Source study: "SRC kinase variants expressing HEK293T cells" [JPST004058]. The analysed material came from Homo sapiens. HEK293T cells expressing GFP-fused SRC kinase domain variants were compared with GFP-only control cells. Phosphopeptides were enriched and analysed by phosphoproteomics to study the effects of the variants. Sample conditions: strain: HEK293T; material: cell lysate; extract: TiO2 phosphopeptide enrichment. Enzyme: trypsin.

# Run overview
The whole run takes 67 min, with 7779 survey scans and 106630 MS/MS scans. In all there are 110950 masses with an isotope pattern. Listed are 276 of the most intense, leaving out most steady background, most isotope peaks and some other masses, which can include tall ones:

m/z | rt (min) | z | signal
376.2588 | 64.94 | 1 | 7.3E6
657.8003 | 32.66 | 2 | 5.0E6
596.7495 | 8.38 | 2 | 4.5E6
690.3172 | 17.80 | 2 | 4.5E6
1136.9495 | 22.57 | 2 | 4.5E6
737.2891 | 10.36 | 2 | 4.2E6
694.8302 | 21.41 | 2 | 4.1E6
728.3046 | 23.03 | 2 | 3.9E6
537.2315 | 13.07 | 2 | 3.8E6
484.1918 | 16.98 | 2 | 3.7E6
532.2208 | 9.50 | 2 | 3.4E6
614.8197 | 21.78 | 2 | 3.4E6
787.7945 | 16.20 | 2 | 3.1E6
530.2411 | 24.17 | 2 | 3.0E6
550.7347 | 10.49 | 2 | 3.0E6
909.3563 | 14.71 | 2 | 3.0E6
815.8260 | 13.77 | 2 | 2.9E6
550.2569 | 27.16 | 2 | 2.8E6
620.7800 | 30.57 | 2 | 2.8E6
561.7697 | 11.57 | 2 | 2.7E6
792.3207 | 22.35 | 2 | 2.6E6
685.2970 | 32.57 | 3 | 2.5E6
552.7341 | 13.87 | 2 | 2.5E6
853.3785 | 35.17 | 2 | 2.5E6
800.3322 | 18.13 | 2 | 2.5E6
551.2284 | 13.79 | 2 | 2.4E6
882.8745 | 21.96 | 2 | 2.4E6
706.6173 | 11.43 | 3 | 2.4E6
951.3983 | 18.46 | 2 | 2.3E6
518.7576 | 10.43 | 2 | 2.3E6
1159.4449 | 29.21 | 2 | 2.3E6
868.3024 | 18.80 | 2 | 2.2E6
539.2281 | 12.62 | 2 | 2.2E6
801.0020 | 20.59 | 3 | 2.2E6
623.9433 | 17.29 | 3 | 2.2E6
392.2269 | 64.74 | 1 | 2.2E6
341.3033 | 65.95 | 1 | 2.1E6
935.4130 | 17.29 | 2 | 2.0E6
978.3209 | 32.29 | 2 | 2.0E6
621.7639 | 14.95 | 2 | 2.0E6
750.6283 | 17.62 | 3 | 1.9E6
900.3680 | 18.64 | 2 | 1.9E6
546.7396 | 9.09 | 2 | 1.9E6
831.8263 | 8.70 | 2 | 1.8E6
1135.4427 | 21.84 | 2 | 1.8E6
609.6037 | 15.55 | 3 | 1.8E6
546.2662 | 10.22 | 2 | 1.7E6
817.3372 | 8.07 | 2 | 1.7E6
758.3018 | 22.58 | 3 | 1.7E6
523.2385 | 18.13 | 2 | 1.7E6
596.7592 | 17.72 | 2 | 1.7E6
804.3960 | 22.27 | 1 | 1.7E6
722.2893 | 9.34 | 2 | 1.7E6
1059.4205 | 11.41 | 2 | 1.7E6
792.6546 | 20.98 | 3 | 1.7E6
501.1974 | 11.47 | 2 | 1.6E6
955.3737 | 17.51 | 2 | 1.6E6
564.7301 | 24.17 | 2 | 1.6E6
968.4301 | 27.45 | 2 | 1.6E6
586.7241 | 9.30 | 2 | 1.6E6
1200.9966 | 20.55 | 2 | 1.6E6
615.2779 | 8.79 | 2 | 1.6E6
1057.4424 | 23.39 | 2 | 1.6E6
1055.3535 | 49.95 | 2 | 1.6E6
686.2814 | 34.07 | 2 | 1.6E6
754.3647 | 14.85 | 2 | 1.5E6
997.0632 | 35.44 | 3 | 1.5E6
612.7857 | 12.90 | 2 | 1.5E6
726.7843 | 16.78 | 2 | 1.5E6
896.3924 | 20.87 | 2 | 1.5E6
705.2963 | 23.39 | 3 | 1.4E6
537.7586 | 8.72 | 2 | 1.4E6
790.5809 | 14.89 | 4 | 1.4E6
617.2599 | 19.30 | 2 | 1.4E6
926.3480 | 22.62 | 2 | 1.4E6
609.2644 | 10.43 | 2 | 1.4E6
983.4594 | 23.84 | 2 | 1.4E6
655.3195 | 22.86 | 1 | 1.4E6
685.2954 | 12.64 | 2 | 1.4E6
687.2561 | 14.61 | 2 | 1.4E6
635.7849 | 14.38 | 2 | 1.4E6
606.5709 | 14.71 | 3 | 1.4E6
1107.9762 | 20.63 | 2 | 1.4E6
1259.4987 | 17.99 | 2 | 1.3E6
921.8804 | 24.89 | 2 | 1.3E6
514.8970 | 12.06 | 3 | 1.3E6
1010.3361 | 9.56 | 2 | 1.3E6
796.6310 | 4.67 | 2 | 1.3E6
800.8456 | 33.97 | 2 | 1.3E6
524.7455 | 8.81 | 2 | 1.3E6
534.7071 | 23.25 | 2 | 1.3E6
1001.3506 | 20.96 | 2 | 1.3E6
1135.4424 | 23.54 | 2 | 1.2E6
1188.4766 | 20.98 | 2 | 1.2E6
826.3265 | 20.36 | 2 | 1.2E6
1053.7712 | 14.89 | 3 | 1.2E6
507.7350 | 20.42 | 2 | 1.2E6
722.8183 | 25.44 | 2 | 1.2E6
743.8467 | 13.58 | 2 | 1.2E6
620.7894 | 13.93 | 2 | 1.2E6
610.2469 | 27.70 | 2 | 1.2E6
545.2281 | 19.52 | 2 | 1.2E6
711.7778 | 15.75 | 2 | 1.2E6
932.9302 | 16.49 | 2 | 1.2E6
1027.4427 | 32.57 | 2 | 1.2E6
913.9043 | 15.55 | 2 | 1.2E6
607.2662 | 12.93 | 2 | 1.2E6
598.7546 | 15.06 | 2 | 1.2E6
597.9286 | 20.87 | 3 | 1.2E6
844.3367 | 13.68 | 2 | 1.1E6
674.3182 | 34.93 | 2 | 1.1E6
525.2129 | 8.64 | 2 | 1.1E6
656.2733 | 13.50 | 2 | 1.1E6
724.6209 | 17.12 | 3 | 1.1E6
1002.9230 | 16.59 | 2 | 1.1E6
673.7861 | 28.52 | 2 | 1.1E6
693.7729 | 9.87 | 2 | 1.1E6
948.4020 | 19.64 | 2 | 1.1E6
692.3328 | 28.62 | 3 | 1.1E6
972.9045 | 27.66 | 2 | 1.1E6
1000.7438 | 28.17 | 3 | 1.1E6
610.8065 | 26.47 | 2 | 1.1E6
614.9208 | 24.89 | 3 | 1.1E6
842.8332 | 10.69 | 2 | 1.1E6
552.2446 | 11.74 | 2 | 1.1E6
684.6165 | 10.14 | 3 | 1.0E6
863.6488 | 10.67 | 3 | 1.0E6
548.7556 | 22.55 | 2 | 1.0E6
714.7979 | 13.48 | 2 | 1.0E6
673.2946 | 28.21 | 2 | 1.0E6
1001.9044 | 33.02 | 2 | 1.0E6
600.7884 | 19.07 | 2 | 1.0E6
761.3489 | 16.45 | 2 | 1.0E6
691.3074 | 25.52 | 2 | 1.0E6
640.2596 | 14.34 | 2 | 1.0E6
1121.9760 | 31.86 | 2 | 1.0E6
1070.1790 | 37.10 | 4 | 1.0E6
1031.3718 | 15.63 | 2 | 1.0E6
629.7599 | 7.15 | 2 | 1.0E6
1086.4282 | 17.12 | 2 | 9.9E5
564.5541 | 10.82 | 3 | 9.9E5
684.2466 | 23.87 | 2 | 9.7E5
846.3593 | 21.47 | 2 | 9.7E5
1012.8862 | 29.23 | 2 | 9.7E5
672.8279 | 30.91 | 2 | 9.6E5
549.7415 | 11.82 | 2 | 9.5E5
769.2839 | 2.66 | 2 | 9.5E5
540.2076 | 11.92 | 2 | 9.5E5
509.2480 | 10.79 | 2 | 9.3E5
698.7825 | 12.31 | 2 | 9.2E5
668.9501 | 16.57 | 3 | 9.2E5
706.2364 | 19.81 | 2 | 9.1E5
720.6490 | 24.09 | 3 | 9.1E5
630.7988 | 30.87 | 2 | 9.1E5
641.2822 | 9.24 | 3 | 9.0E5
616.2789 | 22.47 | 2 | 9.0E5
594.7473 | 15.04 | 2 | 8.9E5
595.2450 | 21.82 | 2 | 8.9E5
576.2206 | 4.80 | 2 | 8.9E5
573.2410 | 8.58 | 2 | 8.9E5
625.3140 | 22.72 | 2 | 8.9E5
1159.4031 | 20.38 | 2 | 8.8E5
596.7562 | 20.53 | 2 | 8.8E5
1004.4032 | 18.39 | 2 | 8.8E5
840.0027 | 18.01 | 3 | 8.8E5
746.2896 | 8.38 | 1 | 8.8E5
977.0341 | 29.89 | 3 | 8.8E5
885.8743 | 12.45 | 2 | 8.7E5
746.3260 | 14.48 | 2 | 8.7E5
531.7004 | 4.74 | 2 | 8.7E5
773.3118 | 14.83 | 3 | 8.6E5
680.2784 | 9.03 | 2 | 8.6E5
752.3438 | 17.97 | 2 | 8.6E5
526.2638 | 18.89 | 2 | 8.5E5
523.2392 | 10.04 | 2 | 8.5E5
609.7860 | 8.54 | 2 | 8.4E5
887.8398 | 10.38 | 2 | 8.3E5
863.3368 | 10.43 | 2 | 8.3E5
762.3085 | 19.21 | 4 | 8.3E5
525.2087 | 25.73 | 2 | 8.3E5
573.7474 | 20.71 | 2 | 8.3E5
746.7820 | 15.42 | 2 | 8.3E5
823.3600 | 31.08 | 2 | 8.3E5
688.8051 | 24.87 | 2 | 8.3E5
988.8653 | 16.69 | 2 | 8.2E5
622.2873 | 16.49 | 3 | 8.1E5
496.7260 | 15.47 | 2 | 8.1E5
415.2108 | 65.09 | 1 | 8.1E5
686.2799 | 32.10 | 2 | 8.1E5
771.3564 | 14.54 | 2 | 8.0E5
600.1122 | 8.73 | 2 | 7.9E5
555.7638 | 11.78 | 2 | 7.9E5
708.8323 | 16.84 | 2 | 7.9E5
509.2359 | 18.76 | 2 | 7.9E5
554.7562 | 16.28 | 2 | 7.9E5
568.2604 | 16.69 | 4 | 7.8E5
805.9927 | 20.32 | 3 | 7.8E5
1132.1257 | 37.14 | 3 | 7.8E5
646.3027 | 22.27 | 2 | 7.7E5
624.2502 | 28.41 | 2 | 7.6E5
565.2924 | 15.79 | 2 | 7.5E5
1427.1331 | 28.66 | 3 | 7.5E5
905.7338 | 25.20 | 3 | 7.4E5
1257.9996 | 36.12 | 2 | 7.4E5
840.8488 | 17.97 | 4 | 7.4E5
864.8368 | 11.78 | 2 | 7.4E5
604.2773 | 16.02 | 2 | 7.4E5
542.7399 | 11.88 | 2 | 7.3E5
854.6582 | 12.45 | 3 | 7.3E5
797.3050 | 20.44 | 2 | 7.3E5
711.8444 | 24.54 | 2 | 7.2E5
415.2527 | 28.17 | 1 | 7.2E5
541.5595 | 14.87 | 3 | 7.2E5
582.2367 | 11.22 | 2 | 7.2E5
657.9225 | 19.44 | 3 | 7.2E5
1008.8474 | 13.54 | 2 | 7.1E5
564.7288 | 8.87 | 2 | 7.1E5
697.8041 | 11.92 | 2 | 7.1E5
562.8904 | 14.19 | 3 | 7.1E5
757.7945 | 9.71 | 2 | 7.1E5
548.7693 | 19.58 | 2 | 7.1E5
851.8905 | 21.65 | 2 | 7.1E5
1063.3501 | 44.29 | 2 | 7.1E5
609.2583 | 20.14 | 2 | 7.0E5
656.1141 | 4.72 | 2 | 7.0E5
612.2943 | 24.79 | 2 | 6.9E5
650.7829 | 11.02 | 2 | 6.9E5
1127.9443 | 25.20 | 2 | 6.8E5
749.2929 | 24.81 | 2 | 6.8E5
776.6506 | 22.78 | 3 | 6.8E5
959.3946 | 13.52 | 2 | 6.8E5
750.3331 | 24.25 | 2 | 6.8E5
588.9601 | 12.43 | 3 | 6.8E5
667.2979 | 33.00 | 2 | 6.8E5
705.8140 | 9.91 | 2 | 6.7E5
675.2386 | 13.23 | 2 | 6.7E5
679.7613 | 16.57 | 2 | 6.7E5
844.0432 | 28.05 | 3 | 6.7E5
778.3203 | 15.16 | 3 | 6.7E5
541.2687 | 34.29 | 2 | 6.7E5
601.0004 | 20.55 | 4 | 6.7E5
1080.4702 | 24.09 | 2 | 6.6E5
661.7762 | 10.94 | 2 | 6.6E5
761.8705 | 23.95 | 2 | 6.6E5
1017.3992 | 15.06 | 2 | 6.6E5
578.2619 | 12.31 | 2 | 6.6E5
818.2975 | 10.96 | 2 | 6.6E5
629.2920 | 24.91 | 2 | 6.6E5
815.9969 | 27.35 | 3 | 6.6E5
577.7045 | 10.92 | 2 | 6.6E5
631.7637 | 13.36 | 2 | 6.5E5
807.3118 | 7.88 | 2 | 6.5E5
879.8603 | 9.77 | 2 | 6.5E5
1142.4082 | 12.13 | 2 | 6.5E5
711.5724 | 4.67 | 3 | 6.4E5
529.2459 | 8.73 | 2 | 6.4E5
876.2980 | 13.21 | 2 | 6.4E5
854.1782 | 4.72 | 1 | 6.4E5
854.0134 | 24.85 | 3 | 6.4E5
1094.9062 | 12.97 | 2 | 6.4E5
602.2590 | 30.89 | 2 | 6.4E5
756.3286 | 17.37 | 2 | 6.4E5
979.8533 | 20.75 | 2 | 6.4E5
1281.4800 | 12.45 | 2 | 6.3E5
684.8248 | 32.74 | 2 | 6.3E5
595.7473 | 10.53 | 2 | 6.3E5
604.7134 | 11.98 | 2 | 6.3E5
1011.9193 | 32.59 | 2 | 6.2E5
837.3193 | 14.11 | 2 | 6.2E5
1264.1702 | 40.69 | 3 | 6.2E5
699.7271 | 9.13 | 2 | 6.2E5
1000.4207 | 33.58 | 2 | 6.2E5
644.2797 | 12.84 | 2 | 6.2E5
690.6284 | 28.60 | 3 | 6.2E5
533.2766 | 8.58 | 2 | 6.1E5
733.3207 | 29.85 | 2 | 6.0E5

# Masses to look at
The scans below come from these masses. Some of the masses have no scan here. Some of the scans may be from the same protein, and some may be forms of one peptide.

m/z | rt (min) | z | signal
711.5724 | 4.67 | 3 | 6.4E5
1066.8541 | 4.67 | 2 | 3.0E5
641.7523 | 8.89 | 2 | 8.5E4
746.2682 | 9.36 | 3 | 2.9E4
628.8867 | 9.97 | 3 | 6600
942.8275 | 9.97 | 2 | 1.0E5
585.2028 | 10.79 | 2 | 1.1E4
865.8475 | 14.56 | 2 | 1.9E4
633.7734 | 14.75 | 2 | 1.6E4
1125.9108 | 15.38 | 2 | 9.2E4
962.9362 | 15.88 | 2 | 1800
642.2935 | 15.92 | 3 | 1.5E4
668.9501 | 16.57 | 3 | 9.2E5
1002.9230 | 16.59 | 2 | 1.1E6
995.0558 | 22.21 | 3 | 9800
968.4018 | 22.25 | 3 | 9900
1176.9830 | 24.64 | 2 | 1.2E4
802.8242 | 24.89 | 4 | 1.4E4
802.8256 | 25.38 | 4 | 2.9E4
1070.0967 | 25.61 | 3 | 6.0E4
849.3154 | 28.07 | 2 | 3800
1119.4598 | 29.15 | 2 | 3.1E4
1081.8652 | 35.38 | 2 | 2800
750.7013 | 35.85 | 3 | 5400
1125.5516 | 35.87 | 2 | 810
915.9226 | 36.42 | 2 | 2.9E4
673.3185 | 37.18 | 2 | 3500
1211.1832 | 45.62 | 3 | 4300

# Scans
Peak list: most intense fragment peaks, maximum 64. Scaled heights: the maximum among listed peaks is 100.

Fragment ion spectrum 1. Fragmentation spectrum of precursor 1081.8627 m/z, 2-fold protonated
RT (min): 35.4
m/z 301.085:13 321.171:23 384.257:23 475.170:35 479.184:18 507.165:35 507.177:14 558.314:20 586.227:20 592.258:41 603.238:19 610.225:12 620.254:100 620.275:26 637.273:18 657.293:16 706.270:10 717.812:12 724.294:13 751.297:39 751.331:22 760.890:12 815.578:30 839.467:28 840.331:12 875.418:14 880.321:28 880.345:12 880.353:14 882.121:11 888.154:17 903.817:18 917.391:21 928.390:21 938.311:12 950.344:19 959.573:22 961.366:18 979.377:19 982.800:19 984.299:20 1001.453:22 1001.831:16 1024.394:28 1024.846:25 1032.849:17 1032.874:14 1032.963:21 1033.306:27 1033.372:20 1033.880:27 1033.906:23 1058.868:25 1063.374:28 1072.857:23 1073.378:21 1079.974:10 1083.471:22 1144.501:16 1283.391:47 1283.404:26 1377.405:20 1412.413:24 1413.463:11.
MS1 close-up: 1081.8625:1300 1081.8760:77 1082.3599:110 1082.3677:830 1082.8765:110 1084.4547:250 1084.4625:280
Peptide candidates:
1) DEDFLMEDDDDS[Phospho]DYGSSK (confidence 0.25)
2) DEDFLMEDDDDSDYGS[Phospho]SK (confidence 0.15)
3) DEDFLMEDDDDSDYGSS[Phospho]K (confidence 0.15)
4) DEDFLMEDDDDSDY[Phospho]GSSK (confidence 0.05)
Peak assignments (first sequence): 321.171 y3, 938.311 y8, 1283.391 y11, 1412.413 y12, 507.177 b4, 620.254 b5, 751.297 b6, 880.345 b7, 840.331 y8-H3PO4, 592.258 a5, 1032.874 parent-H3PO4++, 1072.857 parent-H2O++, 1033.372 parent-H3PO4++ isotope, 1033.880 parent-H3PO4++ 2nd isotope

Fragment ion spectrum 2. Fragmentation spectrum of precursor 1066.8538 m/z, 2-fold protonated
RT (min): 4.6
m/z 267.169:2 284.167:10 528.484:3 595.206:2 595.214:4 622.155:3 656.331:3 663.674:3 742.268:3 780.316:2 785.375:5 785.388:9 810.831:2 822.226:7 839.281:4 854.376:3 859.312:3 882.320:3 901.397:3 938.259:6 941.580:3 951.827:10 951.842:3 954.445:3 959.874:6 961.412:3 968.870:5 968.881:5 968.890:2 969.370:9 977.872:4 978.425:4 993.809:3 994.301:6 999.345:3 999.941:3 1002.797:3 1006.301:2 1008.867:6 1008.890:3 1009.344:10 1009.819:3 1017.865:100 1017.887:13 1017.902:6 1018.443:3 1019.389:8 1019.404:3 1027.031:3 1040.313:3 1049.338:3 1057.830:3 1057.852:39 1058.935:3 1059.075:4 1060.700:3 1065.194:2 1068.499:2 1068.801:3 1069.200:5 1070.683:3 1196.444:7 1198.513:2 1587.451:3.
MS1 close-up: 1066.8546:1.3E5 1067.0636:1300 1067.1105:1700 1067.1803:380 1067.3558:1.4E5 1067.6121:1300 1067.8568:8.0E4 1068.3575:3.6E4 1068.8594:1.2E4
Peptide candidates:
1) DDSHS[Phospho]AEDS[Phospho]EDEKEDHK (confidence 0.85)
2) DDS[Phospho]HSAEDS[Phospho]EDEKEDHK (confidence 0.10)
Peak assignments (first sequence): 284.167 y2, 656.331 y5, 785.375 y6, 1196.444 y9, 951.827 y15++, 1009.344 y16++, 622.155 b5, 822.226 b7, 993.809 b16++, 859.312 y14-H3PO4++, 595.214 b6-H3PO4, 839.281 b8-H3PO4, 1587.451 b13-H2O, 1017.865 parent-H3PO4++, 1057.852 parent-H2O++

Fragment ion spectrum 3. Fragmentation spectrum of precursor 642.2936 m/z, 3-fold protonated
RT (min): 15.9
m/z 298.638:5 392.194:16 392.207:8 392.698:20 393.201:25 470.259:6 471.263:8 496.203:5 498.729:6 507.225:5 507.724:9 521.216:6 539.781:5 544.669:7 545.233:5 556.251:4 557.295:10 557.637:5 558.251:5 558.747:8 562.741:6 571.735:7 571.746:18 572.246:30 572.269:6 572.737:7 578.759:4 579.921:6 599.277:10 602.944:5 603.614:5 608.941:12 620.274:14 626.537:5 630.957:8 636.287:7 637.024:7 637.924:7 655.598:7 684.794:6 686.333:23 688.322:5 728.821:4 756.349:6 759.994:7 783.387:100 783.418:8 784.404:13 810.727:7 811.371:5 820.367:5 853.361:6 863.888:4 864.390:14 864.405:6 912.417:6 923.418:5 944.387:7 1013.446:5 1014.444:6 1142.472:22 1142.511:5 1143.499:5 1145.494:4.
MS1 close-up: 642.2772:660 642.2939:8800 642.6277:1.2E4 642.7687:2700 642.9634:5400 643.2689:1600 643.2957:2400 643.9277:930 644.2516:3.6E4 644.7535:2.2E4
Peptide candidates:
1) TPSPKEEDEEPESPPEK (confidence 0.99)
Peak assignments: 470.259 y4, 557.295 y5, 686.333 y6, 783.387 y7, 392.194 y7++, 912.417 y8, 578.759 y10++, 820.367 y14++, 863.888 y15++, 1013.446 b9, 507.225 b9++, 1142.472 b10, 571.746 b10++, 620.274 b11++, 684.794 b12++, 811.371 y14-H2O++, 562.741 b10-H2O++, 636.287 parent-H2O+++, 1014.444 b9 isotope

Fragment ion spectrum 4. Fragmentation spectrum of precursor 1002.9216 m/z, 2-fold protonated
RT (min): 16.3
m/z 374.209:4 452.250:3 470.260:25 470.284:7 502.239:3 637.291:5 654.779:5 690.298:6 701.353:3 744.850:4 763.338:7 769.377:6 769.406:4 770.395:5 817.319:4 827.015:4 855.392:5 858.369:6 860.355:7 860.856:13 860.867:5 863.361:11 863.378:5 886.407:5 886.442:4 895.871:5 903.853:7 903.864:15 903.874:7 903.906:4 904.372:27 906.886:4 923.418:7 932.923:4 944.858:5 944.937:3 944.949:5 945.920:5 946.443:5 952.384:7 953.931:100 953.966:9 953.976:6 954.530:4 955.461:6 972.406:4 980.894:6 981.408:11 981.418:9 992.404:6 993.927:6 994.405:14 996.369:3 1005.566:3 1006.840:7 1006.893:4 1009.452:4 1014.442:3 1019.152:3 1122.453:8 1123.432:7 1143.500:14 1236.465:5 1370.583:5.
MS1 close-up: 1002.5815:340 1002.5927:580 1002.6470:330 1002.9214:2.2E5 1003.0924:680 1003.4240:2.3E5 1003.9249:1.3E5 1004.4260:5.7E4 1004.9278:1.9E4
Relative to scan 3, the neutral mass is about 79.97 Da heavier. Recurring here: that scan's y4. Moved by the same mass, divided by the ion's charge: scan 3's y7 to 863.361, y8 to 992.404, y14++ to 860.355, y15++ to 903.874.
Peptide candidates:
1) TPSPKEEDEEPES[Phospho]PPEK (confidence 0.90)
Peak assignments: 470.260 y4, 863.361 y7, 992.404 y8, 1236.465 y10, 860.355 y14++, 903.874 y15++, 952.384 y16++, 769.377 b7, 452.250 y4-H2O, 953.931 parent-H3PO4++, 993.927 parent-H2O++, 994.405 parent-NH3++, 860.856 y14++ isotope

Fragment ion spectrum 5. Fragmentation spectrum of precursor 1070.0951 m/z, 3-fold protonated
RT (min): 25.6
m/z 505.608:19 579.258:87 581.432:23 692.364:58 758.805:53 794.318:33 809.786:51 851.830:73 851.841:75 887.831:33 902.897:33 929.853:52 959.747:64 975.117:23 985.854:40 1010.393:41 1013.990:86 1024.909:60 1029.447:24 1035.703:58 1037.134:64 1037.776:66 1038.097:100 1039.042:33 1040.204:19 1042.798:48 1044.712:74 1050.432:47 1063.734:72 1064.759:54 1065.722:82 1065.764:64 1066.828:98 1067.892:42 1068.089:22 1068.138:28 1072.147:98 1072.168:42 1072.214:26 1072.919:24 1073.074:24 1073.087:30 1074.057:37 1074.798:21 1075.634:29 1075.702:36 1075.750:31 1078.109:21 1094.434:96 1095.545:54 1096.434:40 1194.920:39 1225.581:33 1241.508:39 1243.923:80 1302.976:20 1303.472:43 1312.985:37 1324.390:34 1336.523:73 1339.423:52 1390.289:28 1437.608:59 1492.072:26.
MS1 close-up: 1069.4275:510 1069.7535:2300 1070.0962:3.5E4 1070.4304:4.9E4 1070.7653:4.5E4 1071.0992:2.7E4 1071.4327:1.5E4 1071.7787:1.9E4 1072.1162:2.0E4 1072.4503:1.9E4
Peptide candidates:
1) KVVDYSQFQES[Phospho]DDADEDY[Phospho]GRDSGPPTK (confidence 0.45)
2) KVVDY[Phospho]SQFQESDDADEDY[Phospho]GRDSGPPTK (confidence 0.30)
3) KVVDYS[Phospho]QFQESDDADEDY[Phospho]GRDSGPPTK (confidence 0.10)
Peak assignments (first sequence): 579.258 y10++, 758.805 y13++, 794.318 y14++, 851.830 y15++, 1194.920 y20++, 692.364 b6, 1095.545 b9, 1302.976 b21-H2O++, 1303.472 b21-NH3++

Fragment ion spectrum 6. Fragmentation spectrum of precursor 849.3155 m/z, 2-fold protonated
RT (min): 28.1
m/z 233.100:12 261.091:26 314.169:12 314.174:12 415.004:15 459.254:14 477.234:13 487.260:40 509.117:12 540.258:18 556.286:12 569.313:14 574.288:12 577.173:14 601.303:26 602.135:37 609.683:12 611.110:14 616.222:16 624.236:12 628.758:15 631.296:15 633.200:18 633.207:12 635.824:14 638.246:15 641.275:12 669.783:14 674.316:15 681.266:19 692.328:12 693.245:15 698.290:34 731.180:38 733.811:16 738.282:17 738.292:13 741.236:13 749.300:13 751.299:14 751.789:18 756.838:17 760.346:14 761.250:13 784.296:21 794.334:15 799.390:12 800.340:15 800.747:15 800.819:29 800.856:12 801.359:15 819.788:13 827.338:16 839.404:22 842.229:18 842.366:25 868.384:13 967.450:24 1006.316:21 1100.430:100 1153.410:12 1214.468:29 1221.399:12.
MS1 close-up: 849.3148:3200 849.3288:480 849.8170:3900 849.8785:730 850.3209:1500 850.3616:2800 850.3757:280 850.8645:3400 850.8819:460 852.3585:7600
Peptide candidates:
1) VVDYSQFQES[Phospho]DDAD (confidence 0.85)
Peak assignments: 602.135 y5, 731.180 y6, 1006.316 y8, 1221.399 y10, 314.169 b3, 477.234 b4, 692.328 b6, 839.404 b7, 967.450 b8, 633.200 y6-H3PO4, 761.250 y7-H3PO4, 674.316 b6-H2O, 800.340 parent-H3PO4++

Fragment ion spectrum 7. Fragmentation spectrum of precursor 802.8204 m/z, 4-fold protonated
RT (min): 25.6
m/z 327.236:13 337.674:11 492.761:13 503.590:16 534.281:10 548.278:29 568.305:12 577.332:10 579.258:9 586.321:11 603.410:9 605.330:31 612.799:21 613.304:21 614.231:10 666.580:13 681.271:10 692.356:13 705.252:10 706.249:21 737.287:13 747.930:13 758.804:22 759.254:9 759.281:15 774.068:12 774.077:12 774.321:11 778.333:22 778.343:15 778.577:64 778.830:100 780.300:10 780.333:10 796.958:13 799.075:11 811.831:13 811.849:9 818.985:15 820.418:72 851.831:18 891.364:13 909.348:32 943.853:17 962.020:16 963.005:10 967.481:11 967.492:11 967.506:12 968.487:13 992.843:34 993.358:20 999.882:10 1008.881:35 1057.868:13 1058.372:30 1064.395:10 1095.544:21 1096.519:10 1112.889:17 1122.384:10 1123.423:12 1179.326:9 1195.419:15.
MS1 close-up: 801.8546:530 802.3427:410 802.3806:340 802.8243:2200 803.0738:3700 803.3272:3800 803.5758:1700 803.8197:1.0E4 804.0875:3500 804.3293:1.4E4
Peptide candidates:
1) KVVDYSQFQES[Phospho]DDADEDY[Phospho]GRDSGPPTK (confidence 0.90)
Peak assignments: 586.321 y6, 579.258 y10++, 758.804 y13++, 851.831 y15++, 909.348 y16++, 992.843 y17++, 705.252 y18+++, 747.930 y19+++, 796.958 y20+++, 327.236 b3, 605.330 b5, 692.356 b6, 820.418 b7, 967.492 b8, 1095.544 b9, 548.278 b9++, 612.799 b10++, 568.305 y6-H2O, 943.853 y17-H3PO4++, 1112.889 y19-NH3++, 337.674 b6-H2O++, 577.332 a5, 778.333 parent-H3PO4++++, 613.304 b10++ isotope, 778.577 parent-H3PO4++++ isotope, 778.830 parent-H3PO4++++ 2nd isotope

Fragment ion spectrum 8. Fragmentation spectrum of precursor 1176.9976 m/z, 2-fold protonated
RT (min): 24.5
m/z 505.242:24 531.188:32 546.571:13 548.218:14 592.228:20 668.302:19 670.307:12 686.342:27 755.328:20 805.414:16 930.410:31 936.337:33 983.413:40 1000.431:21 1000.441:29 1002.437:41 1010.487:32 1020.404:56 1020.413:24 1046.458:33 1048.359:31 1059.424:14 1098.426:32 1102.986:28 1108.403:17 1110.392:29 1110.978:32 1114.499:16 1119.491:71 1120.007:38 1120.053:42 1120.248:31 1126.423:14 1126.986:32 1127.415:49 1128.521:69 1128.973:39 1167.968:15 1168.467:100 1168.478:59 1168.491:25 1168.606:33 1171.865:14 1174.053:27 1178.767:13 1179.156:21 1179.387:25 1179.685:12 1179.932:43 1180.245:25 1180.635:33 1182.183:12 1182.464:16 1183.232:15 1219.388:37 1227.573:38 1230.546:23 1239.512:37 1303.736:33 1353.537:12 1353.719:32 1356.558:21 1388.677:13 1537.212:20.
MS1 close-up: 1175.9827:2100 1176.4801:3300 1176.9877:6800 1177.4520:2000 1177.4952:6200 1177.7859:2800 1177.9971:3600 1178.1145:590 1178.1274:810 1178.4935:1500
Peptide candidates:
1) C[Carbamidomethyl]GTQTSS[Phospho]PQVLNSSASYSENR (confidence 0.65)
2) C[Carbamidomethyl]GTQTS[Phospho]SPQVLNSSASYSENR (confidence 0.20)
Peak assignments (first sequence): 505.242 y4, 668.302 y5, 755.328 y6, 1000.431 y9, 1227.573 y11, 548.218 b5, 1126.423 b10, 1239.512 b11, 1353.537 b12, 983.413 y9-NH3, 531.188 b5-NH3, 1108.403 b10-H2O, 1098.426 a10, 1167.968 parent-H2O++, 1168.478 parent-NH3++

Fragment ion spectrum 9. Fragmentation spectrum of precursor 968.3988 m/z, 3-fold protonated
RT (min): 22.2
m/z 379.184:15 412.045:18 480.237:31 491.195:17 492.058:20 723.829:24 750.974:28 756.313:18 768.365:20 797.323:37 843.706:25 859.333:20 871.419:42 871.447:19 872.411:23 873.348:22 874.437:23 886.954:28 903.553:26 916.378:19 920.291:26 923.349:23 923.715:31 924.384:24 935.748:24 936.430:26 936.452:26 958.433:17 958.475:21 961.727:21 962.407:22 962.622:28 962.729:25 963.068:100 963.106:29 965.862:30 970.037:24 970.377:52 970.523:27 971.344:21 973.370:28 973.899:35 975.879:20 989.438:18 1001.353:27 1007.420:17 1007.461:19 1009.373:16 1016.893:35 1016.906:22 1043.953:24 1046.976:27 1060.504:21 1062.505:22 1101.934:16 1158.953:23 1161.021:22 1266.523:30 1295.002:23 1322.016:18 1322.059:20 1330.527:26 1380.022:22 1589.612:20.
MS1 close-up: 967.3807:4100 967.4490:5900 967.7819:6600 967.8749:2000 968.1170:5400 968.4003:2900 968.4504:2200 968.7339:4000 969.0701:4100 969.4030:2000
Peptide candidates:
1) MEIDESNAGSSKEEAGETS[Phospho]PADESGAPK (confidence 0.40)
2) MEIDESNAGSSKEEAGET[Phospho]SPADESGAPK (confidence 0.10)
3) MEIDESNAGSS[Phospho]KEEAGETSPADESGAPK (confidence 0.05)
Peak assignments (first sequence): 871.419 y9, 1007.420 y20++, 1322.059 y26++, 1016.893 b19++, 1295.002 b25++, 1330.527 b26++, 958.433 y20-H3PO4++, 924.384 b18-H2O++, 1322.016 b26-NH3++, 935.748 parent-H3PO4+++, 962.407 parent-H2O+++, 962.729 parent-NH3+++

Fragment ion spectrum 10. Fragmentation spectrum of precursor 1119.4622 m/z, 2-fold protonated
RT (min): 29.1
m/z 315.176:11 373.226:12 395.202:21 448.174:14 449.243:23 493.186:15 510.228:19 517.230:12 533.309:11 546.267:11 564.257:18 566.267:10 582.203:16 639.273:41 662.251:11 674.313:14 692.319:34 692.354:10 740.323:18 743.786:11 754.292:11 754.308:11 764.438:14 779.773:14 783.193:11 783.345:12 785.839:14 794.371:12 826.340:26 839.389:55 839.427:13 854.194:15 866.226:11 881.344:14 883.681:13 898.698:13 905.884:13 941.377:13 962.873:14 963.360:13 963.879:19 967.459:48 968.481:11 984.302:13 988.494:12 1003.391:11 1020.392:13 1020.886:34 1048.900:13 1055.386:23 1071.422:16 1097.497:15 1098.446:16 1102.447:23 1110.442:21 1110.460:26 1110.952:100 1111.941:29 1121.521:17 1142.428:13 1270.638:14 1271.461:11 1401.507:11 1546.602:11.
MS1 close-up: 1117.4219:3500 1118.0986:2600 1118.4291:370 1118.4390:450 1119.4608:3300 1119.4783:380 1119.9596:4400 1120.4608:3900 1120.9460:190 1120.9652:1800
Against scan 6, the neutral mass is about 540.29 Da heavier. Shared peaks include scan 6's b6, b7 and b8. Moved by the same mass: scan 6's y5 to 1142.428 (y10 here), y6 to 1271.461 (y11 here), y8 to 1546.602 (y13 here).
Peptide candidates:
1) VVDYSQFQESDDADEDYGR (confidence 0.99)
Peak assignments: 395.202 y3, 510.228 y4, 639.273 y5, 754.308 y6, 1055.386 y9, 1142.428 y10, 1271.461 y11, 1546.602 y13, 881.344 y15++, 962.873 y16++, 1020.392 y17++, 564.257 b5, 692.319 b6, 839.389 b7, 967.459 b8, 674.313 b6-H2O, 1110.460 parent-H2O++, 1110.952 parent-NH3++

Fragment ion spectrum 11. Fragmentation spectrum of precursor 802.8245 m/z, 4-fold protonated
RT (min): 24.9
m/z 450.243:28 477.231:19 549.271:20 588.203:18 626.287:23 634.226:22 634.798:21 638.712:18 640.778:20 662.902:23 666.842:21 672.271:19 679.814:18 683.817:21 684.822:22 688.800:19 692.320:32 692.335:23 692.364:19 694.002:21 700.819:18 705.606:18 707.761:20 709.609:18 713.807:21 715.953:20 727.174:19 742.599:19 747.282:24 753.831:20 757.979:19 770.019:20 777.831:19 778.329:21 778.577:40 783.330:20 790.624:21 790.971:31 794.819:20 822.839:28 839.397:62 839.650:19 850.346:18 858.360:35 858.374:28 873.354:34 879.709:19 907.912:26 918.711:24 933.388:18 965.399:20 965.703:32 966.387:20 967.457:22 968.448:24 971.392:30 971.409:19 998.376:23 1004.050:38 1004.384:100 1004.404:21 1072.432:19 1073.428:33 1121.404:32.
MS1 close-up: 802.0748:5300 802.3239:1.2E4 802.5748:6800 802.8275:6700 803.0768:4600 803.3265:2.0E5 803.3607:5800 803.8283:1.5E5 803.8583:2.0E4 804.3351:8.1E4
Against scan 6, the neutral mass is about 1510.65 Da heavier. Shared peaks include scan 6's b4, b6, b7 and b8.
Peptide candidates:
1) VVDYSQFQES[Phospho]DDADEDY[Phospho]GRDSGPPTKK (confidence 0.75)
2) VVDY[Phospho]SQFQESDDADEDY[Phospho]GRDSGPPTKK (confidence 0.05)
Peak assignments (first sequence): 700.819 y12++, 822.839 y14++, 858.374 y15++, 1121.404 y19++, 790.624 y20+++, 839.650 y21+++, 965.703 y24+++, 1004.050 y25+++, 477.231 b4, 692.320 b6, 839.397 b7, 967.457 b8, 634.798 y11-NH3++, 1072.432 y19-H3PO4++, 778.329 parent-H3PO4++++, 778.577 parent-H3PO4++++ isotope, 1004.384 y25+++ isotope

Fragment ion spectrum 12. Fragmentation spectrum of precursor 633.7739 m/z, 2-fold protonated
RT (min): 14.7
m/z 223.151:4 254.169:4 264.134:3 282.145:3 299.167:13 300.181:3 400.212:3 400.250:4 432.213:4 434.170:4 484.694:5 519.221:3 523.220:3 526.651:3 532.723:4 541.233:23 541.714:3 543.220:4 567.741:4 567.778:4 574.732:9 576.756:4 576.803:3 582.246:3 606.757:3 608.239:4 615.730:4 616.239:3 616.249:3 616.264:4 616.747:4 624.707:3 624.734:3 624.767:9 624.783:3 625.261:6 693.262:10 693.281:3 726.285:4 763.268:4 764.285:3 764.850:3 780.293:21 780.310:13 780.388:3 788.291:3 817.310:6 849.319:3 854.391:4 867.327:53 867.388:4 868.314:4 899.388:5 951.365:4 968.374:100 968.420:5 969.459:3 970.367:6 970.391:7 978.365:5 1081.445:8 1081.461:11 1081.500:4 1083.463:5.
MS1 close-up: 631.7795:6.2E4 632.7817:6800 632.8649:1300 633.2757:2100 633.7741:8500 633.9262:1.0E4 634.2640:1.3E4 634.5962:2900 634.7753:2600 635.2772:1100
Peptide candidates:
1) NAITSSY[Phospho]SSTR (confidence 0.99)
Peak assignments: 693.262 y5, 780.293 y6, 867.327 y7, 434.170 y7++, 968.374 y8, 484.694 y8++, 1081.461 y9, 541.233 y9++, 576.756 y10++, 299.167 b3, 400.212 b4, 817.310 b7, 432.213 y4-H2O, 763.268 y6-NH3, 849.319 y7-H2O, 532.723 y9-NH3++, 567.741 y10-H2O++, 282.145 b3-NH3, 624.767 parent-H2O++, 625.261 parent-NH3++

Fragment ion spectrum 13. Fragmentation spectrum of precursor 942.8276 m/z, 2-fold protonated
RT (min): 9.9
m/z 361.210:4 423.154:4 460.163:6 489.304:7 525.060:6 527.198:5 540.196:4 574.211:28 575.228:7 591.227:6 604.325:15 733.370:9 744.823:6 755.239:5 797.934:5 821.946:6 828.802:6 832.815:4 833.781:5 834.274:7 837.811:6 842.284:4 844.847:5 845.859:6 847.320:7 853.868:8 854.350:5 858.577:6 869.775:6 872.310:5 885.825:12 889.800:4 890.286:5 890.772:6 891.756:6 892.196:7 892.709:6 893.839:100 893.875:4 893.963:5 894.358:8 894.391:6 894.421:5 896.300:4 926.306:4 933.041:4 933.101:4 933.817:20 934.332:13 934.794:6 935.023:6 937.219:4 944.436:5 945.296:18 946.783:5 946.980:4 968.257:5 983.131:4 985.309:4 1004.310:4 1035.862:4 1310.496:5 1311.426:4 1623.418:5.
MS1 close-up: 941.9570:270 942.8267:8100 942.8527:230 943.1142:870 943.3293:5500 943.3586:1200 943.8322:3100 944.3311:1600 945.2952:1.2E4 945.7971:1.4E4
Peptide candidates:
1) NSQEDS[Phospho]EDS[Phospho]EDKDVK (confidence 0.99)
Peak assignments: 361.210 y3, 489.304 y4, 604.325 y5, 733.370 y6, 1311.426 y10, 842.284 y13++, 574.211 b5, 869.775 b14++, 833.781 y13-NH3++, 968.257 b8-NH3, 893.839 parent-H3PO4++, 933.817 parent-H2O++

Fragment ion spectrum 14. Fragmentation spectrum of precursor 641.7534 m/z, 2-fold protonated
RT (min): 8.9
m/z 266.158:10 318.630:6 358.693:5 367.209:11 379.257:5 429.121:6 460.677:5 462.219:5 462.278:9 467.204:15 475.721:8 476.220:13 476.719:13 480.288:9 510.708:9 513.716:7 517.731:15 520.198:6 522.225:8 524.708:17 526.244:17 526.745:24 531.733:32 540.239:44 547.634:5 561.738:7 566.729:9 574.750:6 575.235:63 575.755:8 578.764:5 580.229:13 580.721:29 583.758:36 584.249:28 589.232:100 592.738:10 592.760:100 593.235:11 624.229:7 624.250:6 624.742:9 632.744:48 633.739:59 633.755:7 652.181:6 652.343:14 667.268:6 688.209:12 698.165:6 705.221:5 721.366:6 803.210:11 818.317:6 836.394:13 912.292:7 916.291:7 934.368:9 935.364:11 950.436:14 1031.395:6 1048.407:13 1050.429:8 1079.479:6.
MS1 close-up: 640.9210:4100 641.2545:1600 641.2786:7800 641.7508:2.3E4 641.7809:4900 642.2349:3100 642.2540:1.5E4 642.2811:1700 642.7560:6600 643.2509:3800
Peptide candidates:
1) KHTLGDS[Phospho]DNES (confidence 0.99)
Peak assignments: 803.210 y7, 916.291 y8, 266.158 b2, 367.209 b3, 480.288 b4, 652.343 b6, 934.368 b8, 1048.407 b9, 524.708 b9++, 589.232 b10++, 818.317 y8-H3PO4, 462.278 b4-H2O, 721.366 b7-H3PO4, 836.394 b8-H3PO4, 950.436 b9-H3PO4, 1031.395 b9-NH3, 475.721 b9-H3PO4++, 1079.479 b10-H3PO4, 540.239 b10-H3PO4++, 580.229 b10-H2O++, 580.721 b10-NH3++, 592.760 parent-H3PO4++, 632.744 parent-H2O++

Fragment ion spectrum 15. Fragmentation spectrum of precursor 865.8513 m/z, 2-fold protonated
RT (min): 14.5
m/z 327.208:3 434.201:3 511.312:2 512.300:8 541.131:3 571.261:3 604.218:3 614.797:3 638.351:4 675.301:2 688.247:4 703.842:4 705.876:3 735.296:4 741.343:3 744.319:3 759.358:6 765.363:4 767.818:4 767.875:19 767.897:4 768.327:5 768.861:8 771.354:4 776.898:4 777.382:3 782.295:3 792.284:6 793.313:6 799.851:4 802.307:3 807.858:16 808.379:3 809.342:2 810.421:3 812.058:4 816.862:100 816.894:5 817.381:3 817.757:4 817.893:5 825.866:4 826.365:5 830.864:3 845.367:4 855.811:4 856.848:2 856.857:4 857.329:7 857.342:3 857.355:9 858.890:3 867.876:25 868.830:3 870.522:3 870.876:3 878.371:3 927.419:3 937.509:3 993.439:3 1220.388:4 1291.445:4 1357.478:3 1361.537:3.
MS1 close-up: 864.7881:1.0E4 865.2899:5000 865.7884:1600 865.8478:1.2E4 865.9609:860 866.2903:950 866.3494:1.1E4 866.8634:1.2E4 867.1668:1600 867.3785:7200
Peptide candidates:
1) RGLNSQS[Phospho]S[Phospho]DDHLNK (confidence 0.35)
2) RGLNS[Phospho]QSS[Phospho]DDHLNK (confidence 0.25)
3) RGLNS[Phospho]QS[Phospho]SDDHLNK (confidence 0.25)
Peak assignments (first sequence): 741.343 y6, 327.208 b3, 1220.388 b10, 1357.478 b11, 816.862 parent-H3PO4++, 856.848 parent-H2O++, 857.329 parent-NH3++, 857.342 parent-H2O++ isotope

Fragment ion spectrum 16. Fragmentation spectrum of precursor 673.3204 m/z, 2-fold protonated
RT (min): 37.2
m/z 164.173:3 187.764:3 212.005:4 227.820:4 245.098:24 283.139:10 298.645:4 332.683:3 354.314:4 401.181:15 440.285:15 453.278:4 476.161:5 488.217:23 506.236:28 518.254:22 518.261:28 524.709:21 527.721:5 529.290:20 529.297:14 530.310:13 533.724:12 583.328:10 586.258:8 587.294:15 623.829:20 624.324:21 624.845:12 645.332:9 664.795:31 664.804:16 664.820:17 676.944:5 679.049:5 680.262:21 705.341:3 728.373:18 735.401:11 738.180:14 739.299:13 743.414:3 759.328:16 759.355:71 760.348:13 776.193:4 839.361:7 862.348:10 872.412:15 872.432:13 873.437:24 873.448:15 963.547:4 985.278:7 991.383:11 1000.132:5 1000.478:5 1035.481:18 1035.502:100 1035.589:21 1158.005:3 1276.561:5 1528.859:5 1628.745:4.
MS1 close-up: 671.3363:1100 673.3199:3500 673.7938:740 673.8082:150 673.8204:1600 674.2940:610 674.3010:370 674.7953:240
Peptide candidates:
1) FYYIDDPDGLK (confidence 0.90)
Peak assignments: 529.297 y5, 759.355 y7, 872.432 y8, 1035.502 y9, 518.254 y9++, 587.294 b4, 283.139 a2, 664.804 parent-NH3++

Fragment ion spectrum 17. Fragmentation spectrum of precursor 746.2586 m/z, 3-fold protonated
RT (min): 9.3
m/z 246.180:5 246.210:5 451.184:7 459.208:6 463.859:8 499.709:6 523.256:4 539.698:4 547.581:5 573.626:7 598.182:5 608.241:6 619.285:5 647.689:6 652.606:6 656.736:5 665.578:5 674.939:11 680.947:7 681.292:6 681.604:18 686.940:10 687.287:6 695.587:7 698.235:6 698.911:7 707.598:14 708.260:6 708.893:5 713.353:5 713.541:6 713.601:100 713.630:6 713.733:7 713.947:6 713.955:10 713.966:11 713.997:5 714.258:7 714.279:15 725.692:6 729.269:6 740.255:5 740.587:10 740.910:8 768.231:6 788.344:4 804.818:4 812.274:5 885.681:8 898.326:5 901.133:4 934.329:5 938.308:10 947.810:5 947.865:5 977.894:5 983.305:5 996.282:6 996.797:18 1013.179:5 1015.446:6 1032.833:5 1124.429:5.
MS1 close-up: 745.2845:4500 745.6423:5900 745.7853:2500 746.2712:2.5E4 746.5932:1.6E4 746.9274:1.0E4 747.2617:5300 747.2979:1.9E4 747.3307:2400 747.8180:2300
Peptide candidates:
1) S[Phospho]GKNSQEDS[Phospho]EDS[Phospho]EDKDVK (confidence 0.30)
2) SGKNS[Phospho]QEDS[Phospho]EDS[Phospho]EDKDVK (confidence 0.20)
Peak assignments (first sequence): 246.180 y2, 713.733 y11++, 996.282 b16++, 459.208 y8-H3PO4++, 729.269 y12-H3PO4++, 934.329 y15-NH3++, 768.231 b13-H3PO4++, 713.601 parent-H3PO4+++, 740.255 parent-H2O+++, 740.587 parent-NH3+++

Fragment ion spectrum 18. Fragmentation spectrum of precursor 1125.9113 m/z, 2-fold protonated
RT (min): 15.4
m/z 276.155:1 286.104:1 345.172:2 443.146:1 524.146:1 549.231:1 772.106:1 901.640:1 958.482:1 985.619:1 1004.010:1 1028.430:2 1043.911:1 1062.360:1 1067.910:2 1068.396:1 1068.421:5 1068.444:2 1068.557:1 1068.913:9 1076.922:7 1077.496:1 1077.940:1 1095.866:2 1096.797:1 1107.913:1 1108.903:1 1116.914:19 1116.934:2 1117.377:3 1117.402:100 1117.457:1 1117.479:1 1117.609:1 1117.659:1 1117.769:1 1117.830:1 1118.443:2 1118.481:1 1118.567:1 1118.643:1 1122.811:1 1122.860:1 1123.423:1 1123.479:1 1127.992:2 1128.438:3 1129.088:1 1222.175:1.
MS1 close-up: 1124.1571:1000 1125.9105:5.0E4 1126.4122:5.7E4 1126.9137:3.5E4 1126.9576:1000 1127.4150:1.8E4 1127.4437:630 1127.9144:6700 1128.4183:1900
Peptide candidates:
1) QVT[Phospho]RDYDEEEQGYDS[Phospho]EK (confidence 0.25)
2) QVTRDYDEEEQGY[Phospho]DS[Phospho]EK (confidence 0.20)
3) QVTRDY[Phospho]DEEEQGYDS[Phospho]EK (confidence 0.10)
Peak assignments (first sequence): 276.155 y2, 443.146 y3, 345.172 y3-H3PO4, 1118.481 b9-H3PO4, 1076.922 parent-H3PO4++, 1116.914 parent-H2O++, 1117.402 parent-NH3++

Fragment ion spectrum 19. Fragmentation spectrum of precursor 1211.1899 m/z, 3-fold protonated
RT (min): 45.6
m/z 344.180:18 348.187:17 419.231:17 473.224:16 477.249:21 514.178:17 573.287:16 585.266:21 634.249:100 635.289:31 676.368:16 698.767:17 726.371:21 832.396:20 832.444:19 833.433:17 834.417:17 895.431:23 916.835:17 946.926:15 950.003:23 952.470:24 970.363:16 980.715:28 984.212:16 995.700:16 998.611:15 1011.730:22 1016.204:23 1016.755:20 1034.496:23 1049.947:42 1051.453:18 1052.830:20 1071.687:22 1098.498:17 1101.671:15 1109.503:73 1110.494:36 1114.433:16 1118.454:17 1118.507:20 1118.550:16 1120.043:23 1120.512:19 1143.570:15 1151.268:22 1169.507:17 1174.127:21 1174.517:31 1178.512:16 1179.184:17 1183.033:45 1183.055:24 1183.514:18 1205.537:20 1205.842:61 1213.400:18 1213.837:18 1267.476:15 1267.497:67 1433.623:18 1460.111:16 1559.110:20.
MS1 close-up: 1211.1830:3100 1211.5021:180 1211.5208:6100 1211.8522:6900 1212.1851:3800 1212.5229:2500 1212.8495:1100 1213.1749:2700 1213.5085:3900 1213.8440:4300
Peptide candidates:
1) LIPLDEEC[Carbamidomethyl]SMDETPYVETLEPGGSGGS[Phospho]PDGAGGSK (confidence 0.50)
2) LIPLDEEC[Carbamidomethyl]SMDETPYVETLEPGGS[Phospho]GGSPDGAGGSK (confidence 0.10)
Peak assignments (first sequence): 348.187 y4, 419.231 y5, 1267.497 y15, 634.249 y15++, 698.767 y16++, 1049.947 y22++, 1169.507 y15-H3PO4, 585.266 y15-H3PO4++, 1178.512 parent-H3PO4+++, 344.180 ETL internal, 473.224 ETLE internal

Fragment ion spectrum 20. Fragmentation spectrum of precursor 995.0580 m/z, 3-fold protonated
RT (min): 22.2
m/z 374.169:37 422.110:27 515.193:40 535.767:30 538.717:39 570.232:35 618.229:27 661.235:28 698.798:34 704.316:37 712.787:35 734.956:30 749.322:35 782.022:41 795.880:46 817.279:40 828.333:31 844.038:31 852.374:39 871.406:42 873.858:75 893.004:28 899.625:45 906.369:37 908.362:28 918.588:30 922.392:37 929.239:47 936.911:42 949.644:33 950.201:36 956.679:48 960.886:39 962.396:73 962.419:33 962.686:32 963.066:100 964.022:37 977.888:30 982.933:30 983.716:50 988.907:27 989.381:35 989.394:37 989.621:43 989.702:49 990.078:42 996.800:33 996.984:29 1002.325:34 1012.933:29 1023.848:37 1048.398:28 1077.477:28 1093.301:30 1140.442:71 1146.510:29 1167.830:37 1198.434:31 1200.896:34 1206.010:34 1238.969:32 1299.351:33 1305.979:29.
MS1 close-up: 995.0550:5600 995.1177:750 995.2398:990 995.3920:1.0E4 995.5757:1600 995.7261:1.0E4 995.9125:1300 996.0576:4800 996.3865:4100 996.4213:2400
Peptide candidates:
1) MEIDES[Phospho]NAGSSKEEAGETS[Phospho]PADESGAPK (confidence 0.15)
2) MEIDESNAGS[Phospho]SKEEAGETS[Phospho]PADESGAPK (confidence 0.10)
3) MEIDESNAGSSKEEAGET[Phospho]S[Phospho]PADESGAPK (confidence 0.10)
4) MEIDESNAGSS[Phospho]KEEAGETS[Phospho]PADESGAPK (confidence 0.10)
Peak assignments (first sequence): 871.406 y9, 570.232 y11++, 698.798 y14++, 908.362 y26+++, 374.169 b3, 1198.434 b22++, 1238.969 y24-H2O++, 873.858 b17-H3PO4++, 962.396 parent-H3PO4+++, 989.381 parent-NH3+++

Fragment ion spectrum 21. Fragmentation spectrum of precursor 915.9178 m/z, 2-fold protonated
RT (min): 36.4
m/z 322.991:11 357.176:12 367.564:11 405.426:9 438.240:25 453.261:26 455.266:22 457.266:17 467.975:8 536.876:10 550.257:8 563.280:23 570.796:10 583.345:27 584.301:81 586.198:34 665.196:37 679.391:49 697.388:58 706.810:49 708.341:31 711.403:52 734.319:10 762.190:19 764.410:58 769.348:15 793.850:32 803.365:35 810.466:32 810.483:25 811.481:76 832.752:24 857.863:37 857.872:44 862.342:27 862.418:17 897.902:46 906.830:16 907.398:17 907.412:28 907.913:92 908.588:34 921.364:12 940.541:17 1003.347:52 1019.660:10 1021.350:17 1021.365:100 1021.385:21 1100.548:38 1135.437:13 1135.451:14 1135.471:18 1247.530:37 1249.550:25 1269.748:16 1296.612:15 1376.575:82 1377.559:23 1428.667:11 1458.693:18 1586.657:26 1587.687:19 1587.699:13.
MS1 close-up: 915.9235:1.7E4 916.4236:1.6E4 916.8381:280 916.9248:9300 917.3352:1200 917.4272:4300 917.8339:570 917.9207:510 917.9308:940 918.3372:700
Peptide candidates:
1) VQQVELIC[Carbamidomethyl]EY[Phospho]NDLK (confidence 0.90)
Peak assignments: 1021.365 y7, 1247.530 y9, 1376.575 y10, 584.301 b5, 697.388 b6, 810.466 b7, 1003.347 y7-H2O, 857.872 y13-NH3++, 907.412 parent-NH3++, 357.176 QVE internal

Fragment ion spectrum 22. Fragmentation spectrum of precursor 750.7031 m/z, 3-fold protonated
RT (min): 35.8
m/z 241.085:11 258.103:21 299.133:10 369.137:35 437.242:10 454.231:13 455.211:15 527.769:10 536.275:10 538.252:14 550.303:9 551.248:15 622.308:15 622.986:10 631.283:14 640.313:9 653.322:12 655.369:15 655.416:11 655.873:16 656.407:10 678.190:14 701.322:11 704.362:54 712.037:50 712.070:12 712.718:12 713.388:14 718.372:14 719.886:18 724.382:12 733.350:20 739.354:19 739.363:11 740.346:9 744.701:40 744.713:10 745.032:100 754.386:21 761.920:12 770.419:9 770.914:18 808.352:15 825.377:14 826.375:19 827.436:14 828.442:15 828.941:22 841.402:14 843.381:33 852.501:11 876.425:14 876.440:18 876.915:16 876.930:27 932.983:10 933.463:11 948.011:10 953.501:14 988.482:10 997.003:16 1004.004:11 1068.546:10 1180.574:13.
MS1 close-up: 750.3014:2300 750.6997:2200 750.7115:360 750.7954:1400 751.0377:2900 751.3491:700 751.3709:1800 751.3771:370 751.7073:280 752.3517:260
Peptide candidates:
1) QEQINTEPLEDTVLS[Phospho]PTKK (confidence 0.85)
2) QEQINTEPLEDTVLSPT[Phospho]KK (confidence 0.10)
Peak assignments (first sequence): 640.313 y5, 953.501 y8, 1068.546 y9, 704.362 y12++, 876.425 y15++, 932.983 y16++, 997.003 y17++, 258.103 b2, 843.381 b7, 622.308 y5-H2O, 655.416 y6-H3PO4, 550.303 y10-H3PO4++, 655.369 y12-H3PO4++, 719.886 y13-H3PO4++, 770.419 y14-H3PO4++, 827.436 y15-H3PO4++, 948.011 y17-H3PO4++, 988.482 y17-NH3++, 241.085 b2-NH3, 369.137 b3-NH3, 825.377 b7-H2O, 744.701 parent-H2O+++, 745.032 parent-NH3+++, 455.211 PLED internal, 655.873 y12-H3PO4++ isotope, 876.930 y15++ isotope

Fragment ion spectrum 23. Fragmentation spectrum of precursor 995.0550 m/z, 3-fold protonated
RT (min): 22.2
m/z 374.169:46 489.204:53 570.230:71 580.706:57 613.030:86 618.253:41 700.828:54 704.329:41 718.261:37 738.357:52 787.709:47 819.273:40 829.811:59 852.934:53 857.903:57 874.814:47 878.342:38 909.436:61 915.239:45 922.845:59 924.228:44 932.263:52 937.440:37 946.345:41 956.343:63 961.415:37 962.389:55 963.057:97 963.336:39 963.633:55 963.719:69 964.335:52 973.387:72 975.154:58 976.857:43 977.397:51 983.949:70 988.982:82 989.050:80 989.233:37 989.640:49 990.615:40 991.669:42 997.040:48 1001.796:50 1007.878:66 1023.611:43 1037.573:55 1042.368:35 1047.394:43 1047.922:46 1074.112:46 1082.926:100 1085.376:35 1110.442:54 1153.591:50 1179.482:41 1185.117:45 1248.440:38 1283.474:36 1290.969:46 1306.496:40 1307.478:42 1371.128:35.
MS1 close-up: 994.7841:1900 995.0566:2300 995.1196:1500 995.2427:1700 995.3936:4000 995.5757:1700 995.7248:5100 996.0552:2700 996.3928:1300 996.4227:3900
Peptide candidates:
1) MEIDESNAGSSKEEAGETS[Phospho]PADES[Phospho]GAPK (confidence 0.25)
2) MEIDESNAGSSKEEAGET[Phospho]S[Phospho]PADESGAPK (confidence 0.15)
3) MEIDESNAGSSKEEAGET[Phospho]SPADES[Phospho]GAPK (confidence 0.05)
Peak assignments (first sequence): 1047.394 y20++, 1082.926 y21++, 374.169 b3, 489.204 b4, 618.253 b5, 922.845 y17-H2O++, 1007.878 b19-H2O++, 962.389 parent-H3PO4+++, 989.050 parent-H2O+++

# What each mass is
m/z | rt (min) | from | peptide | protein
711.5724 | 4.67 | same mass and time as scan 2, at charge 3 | DDSHS[Phospho]AEDS[Phospho]EDEKEDHK (site uncertain) | NUCKS1
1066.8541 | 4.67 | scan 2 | DDSHS[Phospho]AEDS[Phospho]EDEKEDHK (site uncertain) | NUCKS1
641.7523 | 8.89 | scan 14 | KHTLGDS[Phospho]DNES | FTH1
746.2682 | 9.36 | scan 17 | S[Phospho]GKNSQEDS[Phospho]EDS[Phospho]EDKDVK (only a guess) | NUCKS1, if the peptide is right
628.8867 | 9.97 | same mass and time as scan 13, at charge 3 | NSQEDS[Phospho]EDS[Phospho]EDKDVK | NUCKS1
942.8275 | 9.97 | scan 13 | NSQEDS[Phospho]EDS[Phospho]EDKDVK | NUCKS1
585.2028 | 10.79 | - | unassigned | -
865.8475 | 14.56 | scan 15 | RGLNSQS[Phospho]S[Phospho]DDHLNK (site uncertain) | POM121 (or a close relative)
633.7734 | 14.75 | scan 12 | NAITSSY[Phospho]SSTR | POM121 (or a close relative)
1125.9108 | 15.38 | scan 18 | QVT[Phospho]RDYDEEEQGYDS[Phospho]EK (only a guess) | SRSF11, if the peptide is right
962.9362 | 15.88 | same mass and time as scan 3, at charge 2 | TPSPKEEDEEPESPPEK | NUCKS1
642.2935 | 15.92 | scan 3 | TPSPKEEDEEPESPPEK | NUCKS1
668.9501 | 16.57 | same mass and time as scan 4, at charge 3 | TPSPKEEDEEPES[Phospho]PPEK | NUCKS1
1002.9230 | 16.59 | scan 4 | TPSPKEEDEEPES[Phospho]PPEK | NUCKS1
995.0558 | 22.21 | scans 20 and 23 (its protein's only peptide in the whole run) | MEIDESNAGSSKEEAGETS[Phospho]PADES[Phospho]GAPK (only a guess) | ZHX1, if the peptide is right (rests on one peptide)
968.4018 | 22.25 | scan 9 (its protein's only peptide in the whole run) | MEIDESNAGSSKEEAGETS[Phospho]PADESGAPK (only a guess) | ZHX1, if the peptide is right (rests on one peptide)
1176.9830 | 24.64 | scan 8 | C[Carbamidomethyl]GTQTSS[Phospho]PQVLNSSASYSENR (site uncertain) | ZBTB44
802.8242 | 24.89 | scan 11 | VVDYSQFQES[Phospho]DDADEDY[Phospho]GRDSGPPTKK (uncertain) | NUCKS1, if the peptide is right
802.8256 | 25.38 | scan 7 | KVVDYSQFQES[Phospho]DDADEDY[Phospho]GRDSGPPTK | NUCKS1
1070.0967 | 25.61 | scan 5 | KVVDYSQFQES[Phospho]DDADEDY[Phospho]GRDSGPPTK (only a guess) | NUCKS1, if the peptide is right
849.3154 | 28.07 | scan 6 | VVDYSQFQES[Phospho]DDAD | NUCKS1
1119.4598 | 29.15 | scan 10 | VVDYSQFQESDDADEDYGR | NUCKS1
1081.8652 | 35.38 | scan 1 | DEDFLMEDDDDS[Phospho]DYGSSK (only a guess) | NUCKS1, if the peptide is right
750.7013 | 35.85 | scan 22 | QEQINTEPLEDTVLS[Phospho]PTKK (site uncertain) | POLR1G
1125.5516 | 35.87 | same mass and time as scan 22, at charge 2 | QEQINTEPLEDTVLS[Phospho]PTKK (site uncertain) | POLR1G
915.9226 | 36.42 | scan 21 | VQQVELIC[Carbamidomethyl]EY[Phospho]NDLK | UBR7
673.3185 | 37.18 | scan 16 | FYYIDDPDGLK | C3 of Bos taurus, a contaminant
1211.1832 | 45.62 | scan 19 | LIPLDEEC[Carbamidomethyl]SMDETPYVETLEPGGSGGS[Phospho]PDGAGGSK (only a guess) | PPP1R10, if the peptide is right

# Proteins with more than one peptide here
- Scans 2, 3, 4, 6, 7, 10 and 13: 6 peptides of Nuclear ubiquitous casein and cyclin-dependent kinase substrate 1 (NUCKS1, Q9H1E3). These scans cover residues 9-35, 53-67, 71-87 and 202-218 of its 243 residues. Scans 1, 5, 11 and 17 may belong here too.
- Scans 12 and 15: 2 peptides of Nuclear envelope pore membrane protein POM 121 (POM121, Q96HA1). These scans cover residues 374-387 and 411-421 of its 1249 residues. Each could also come from a close relative.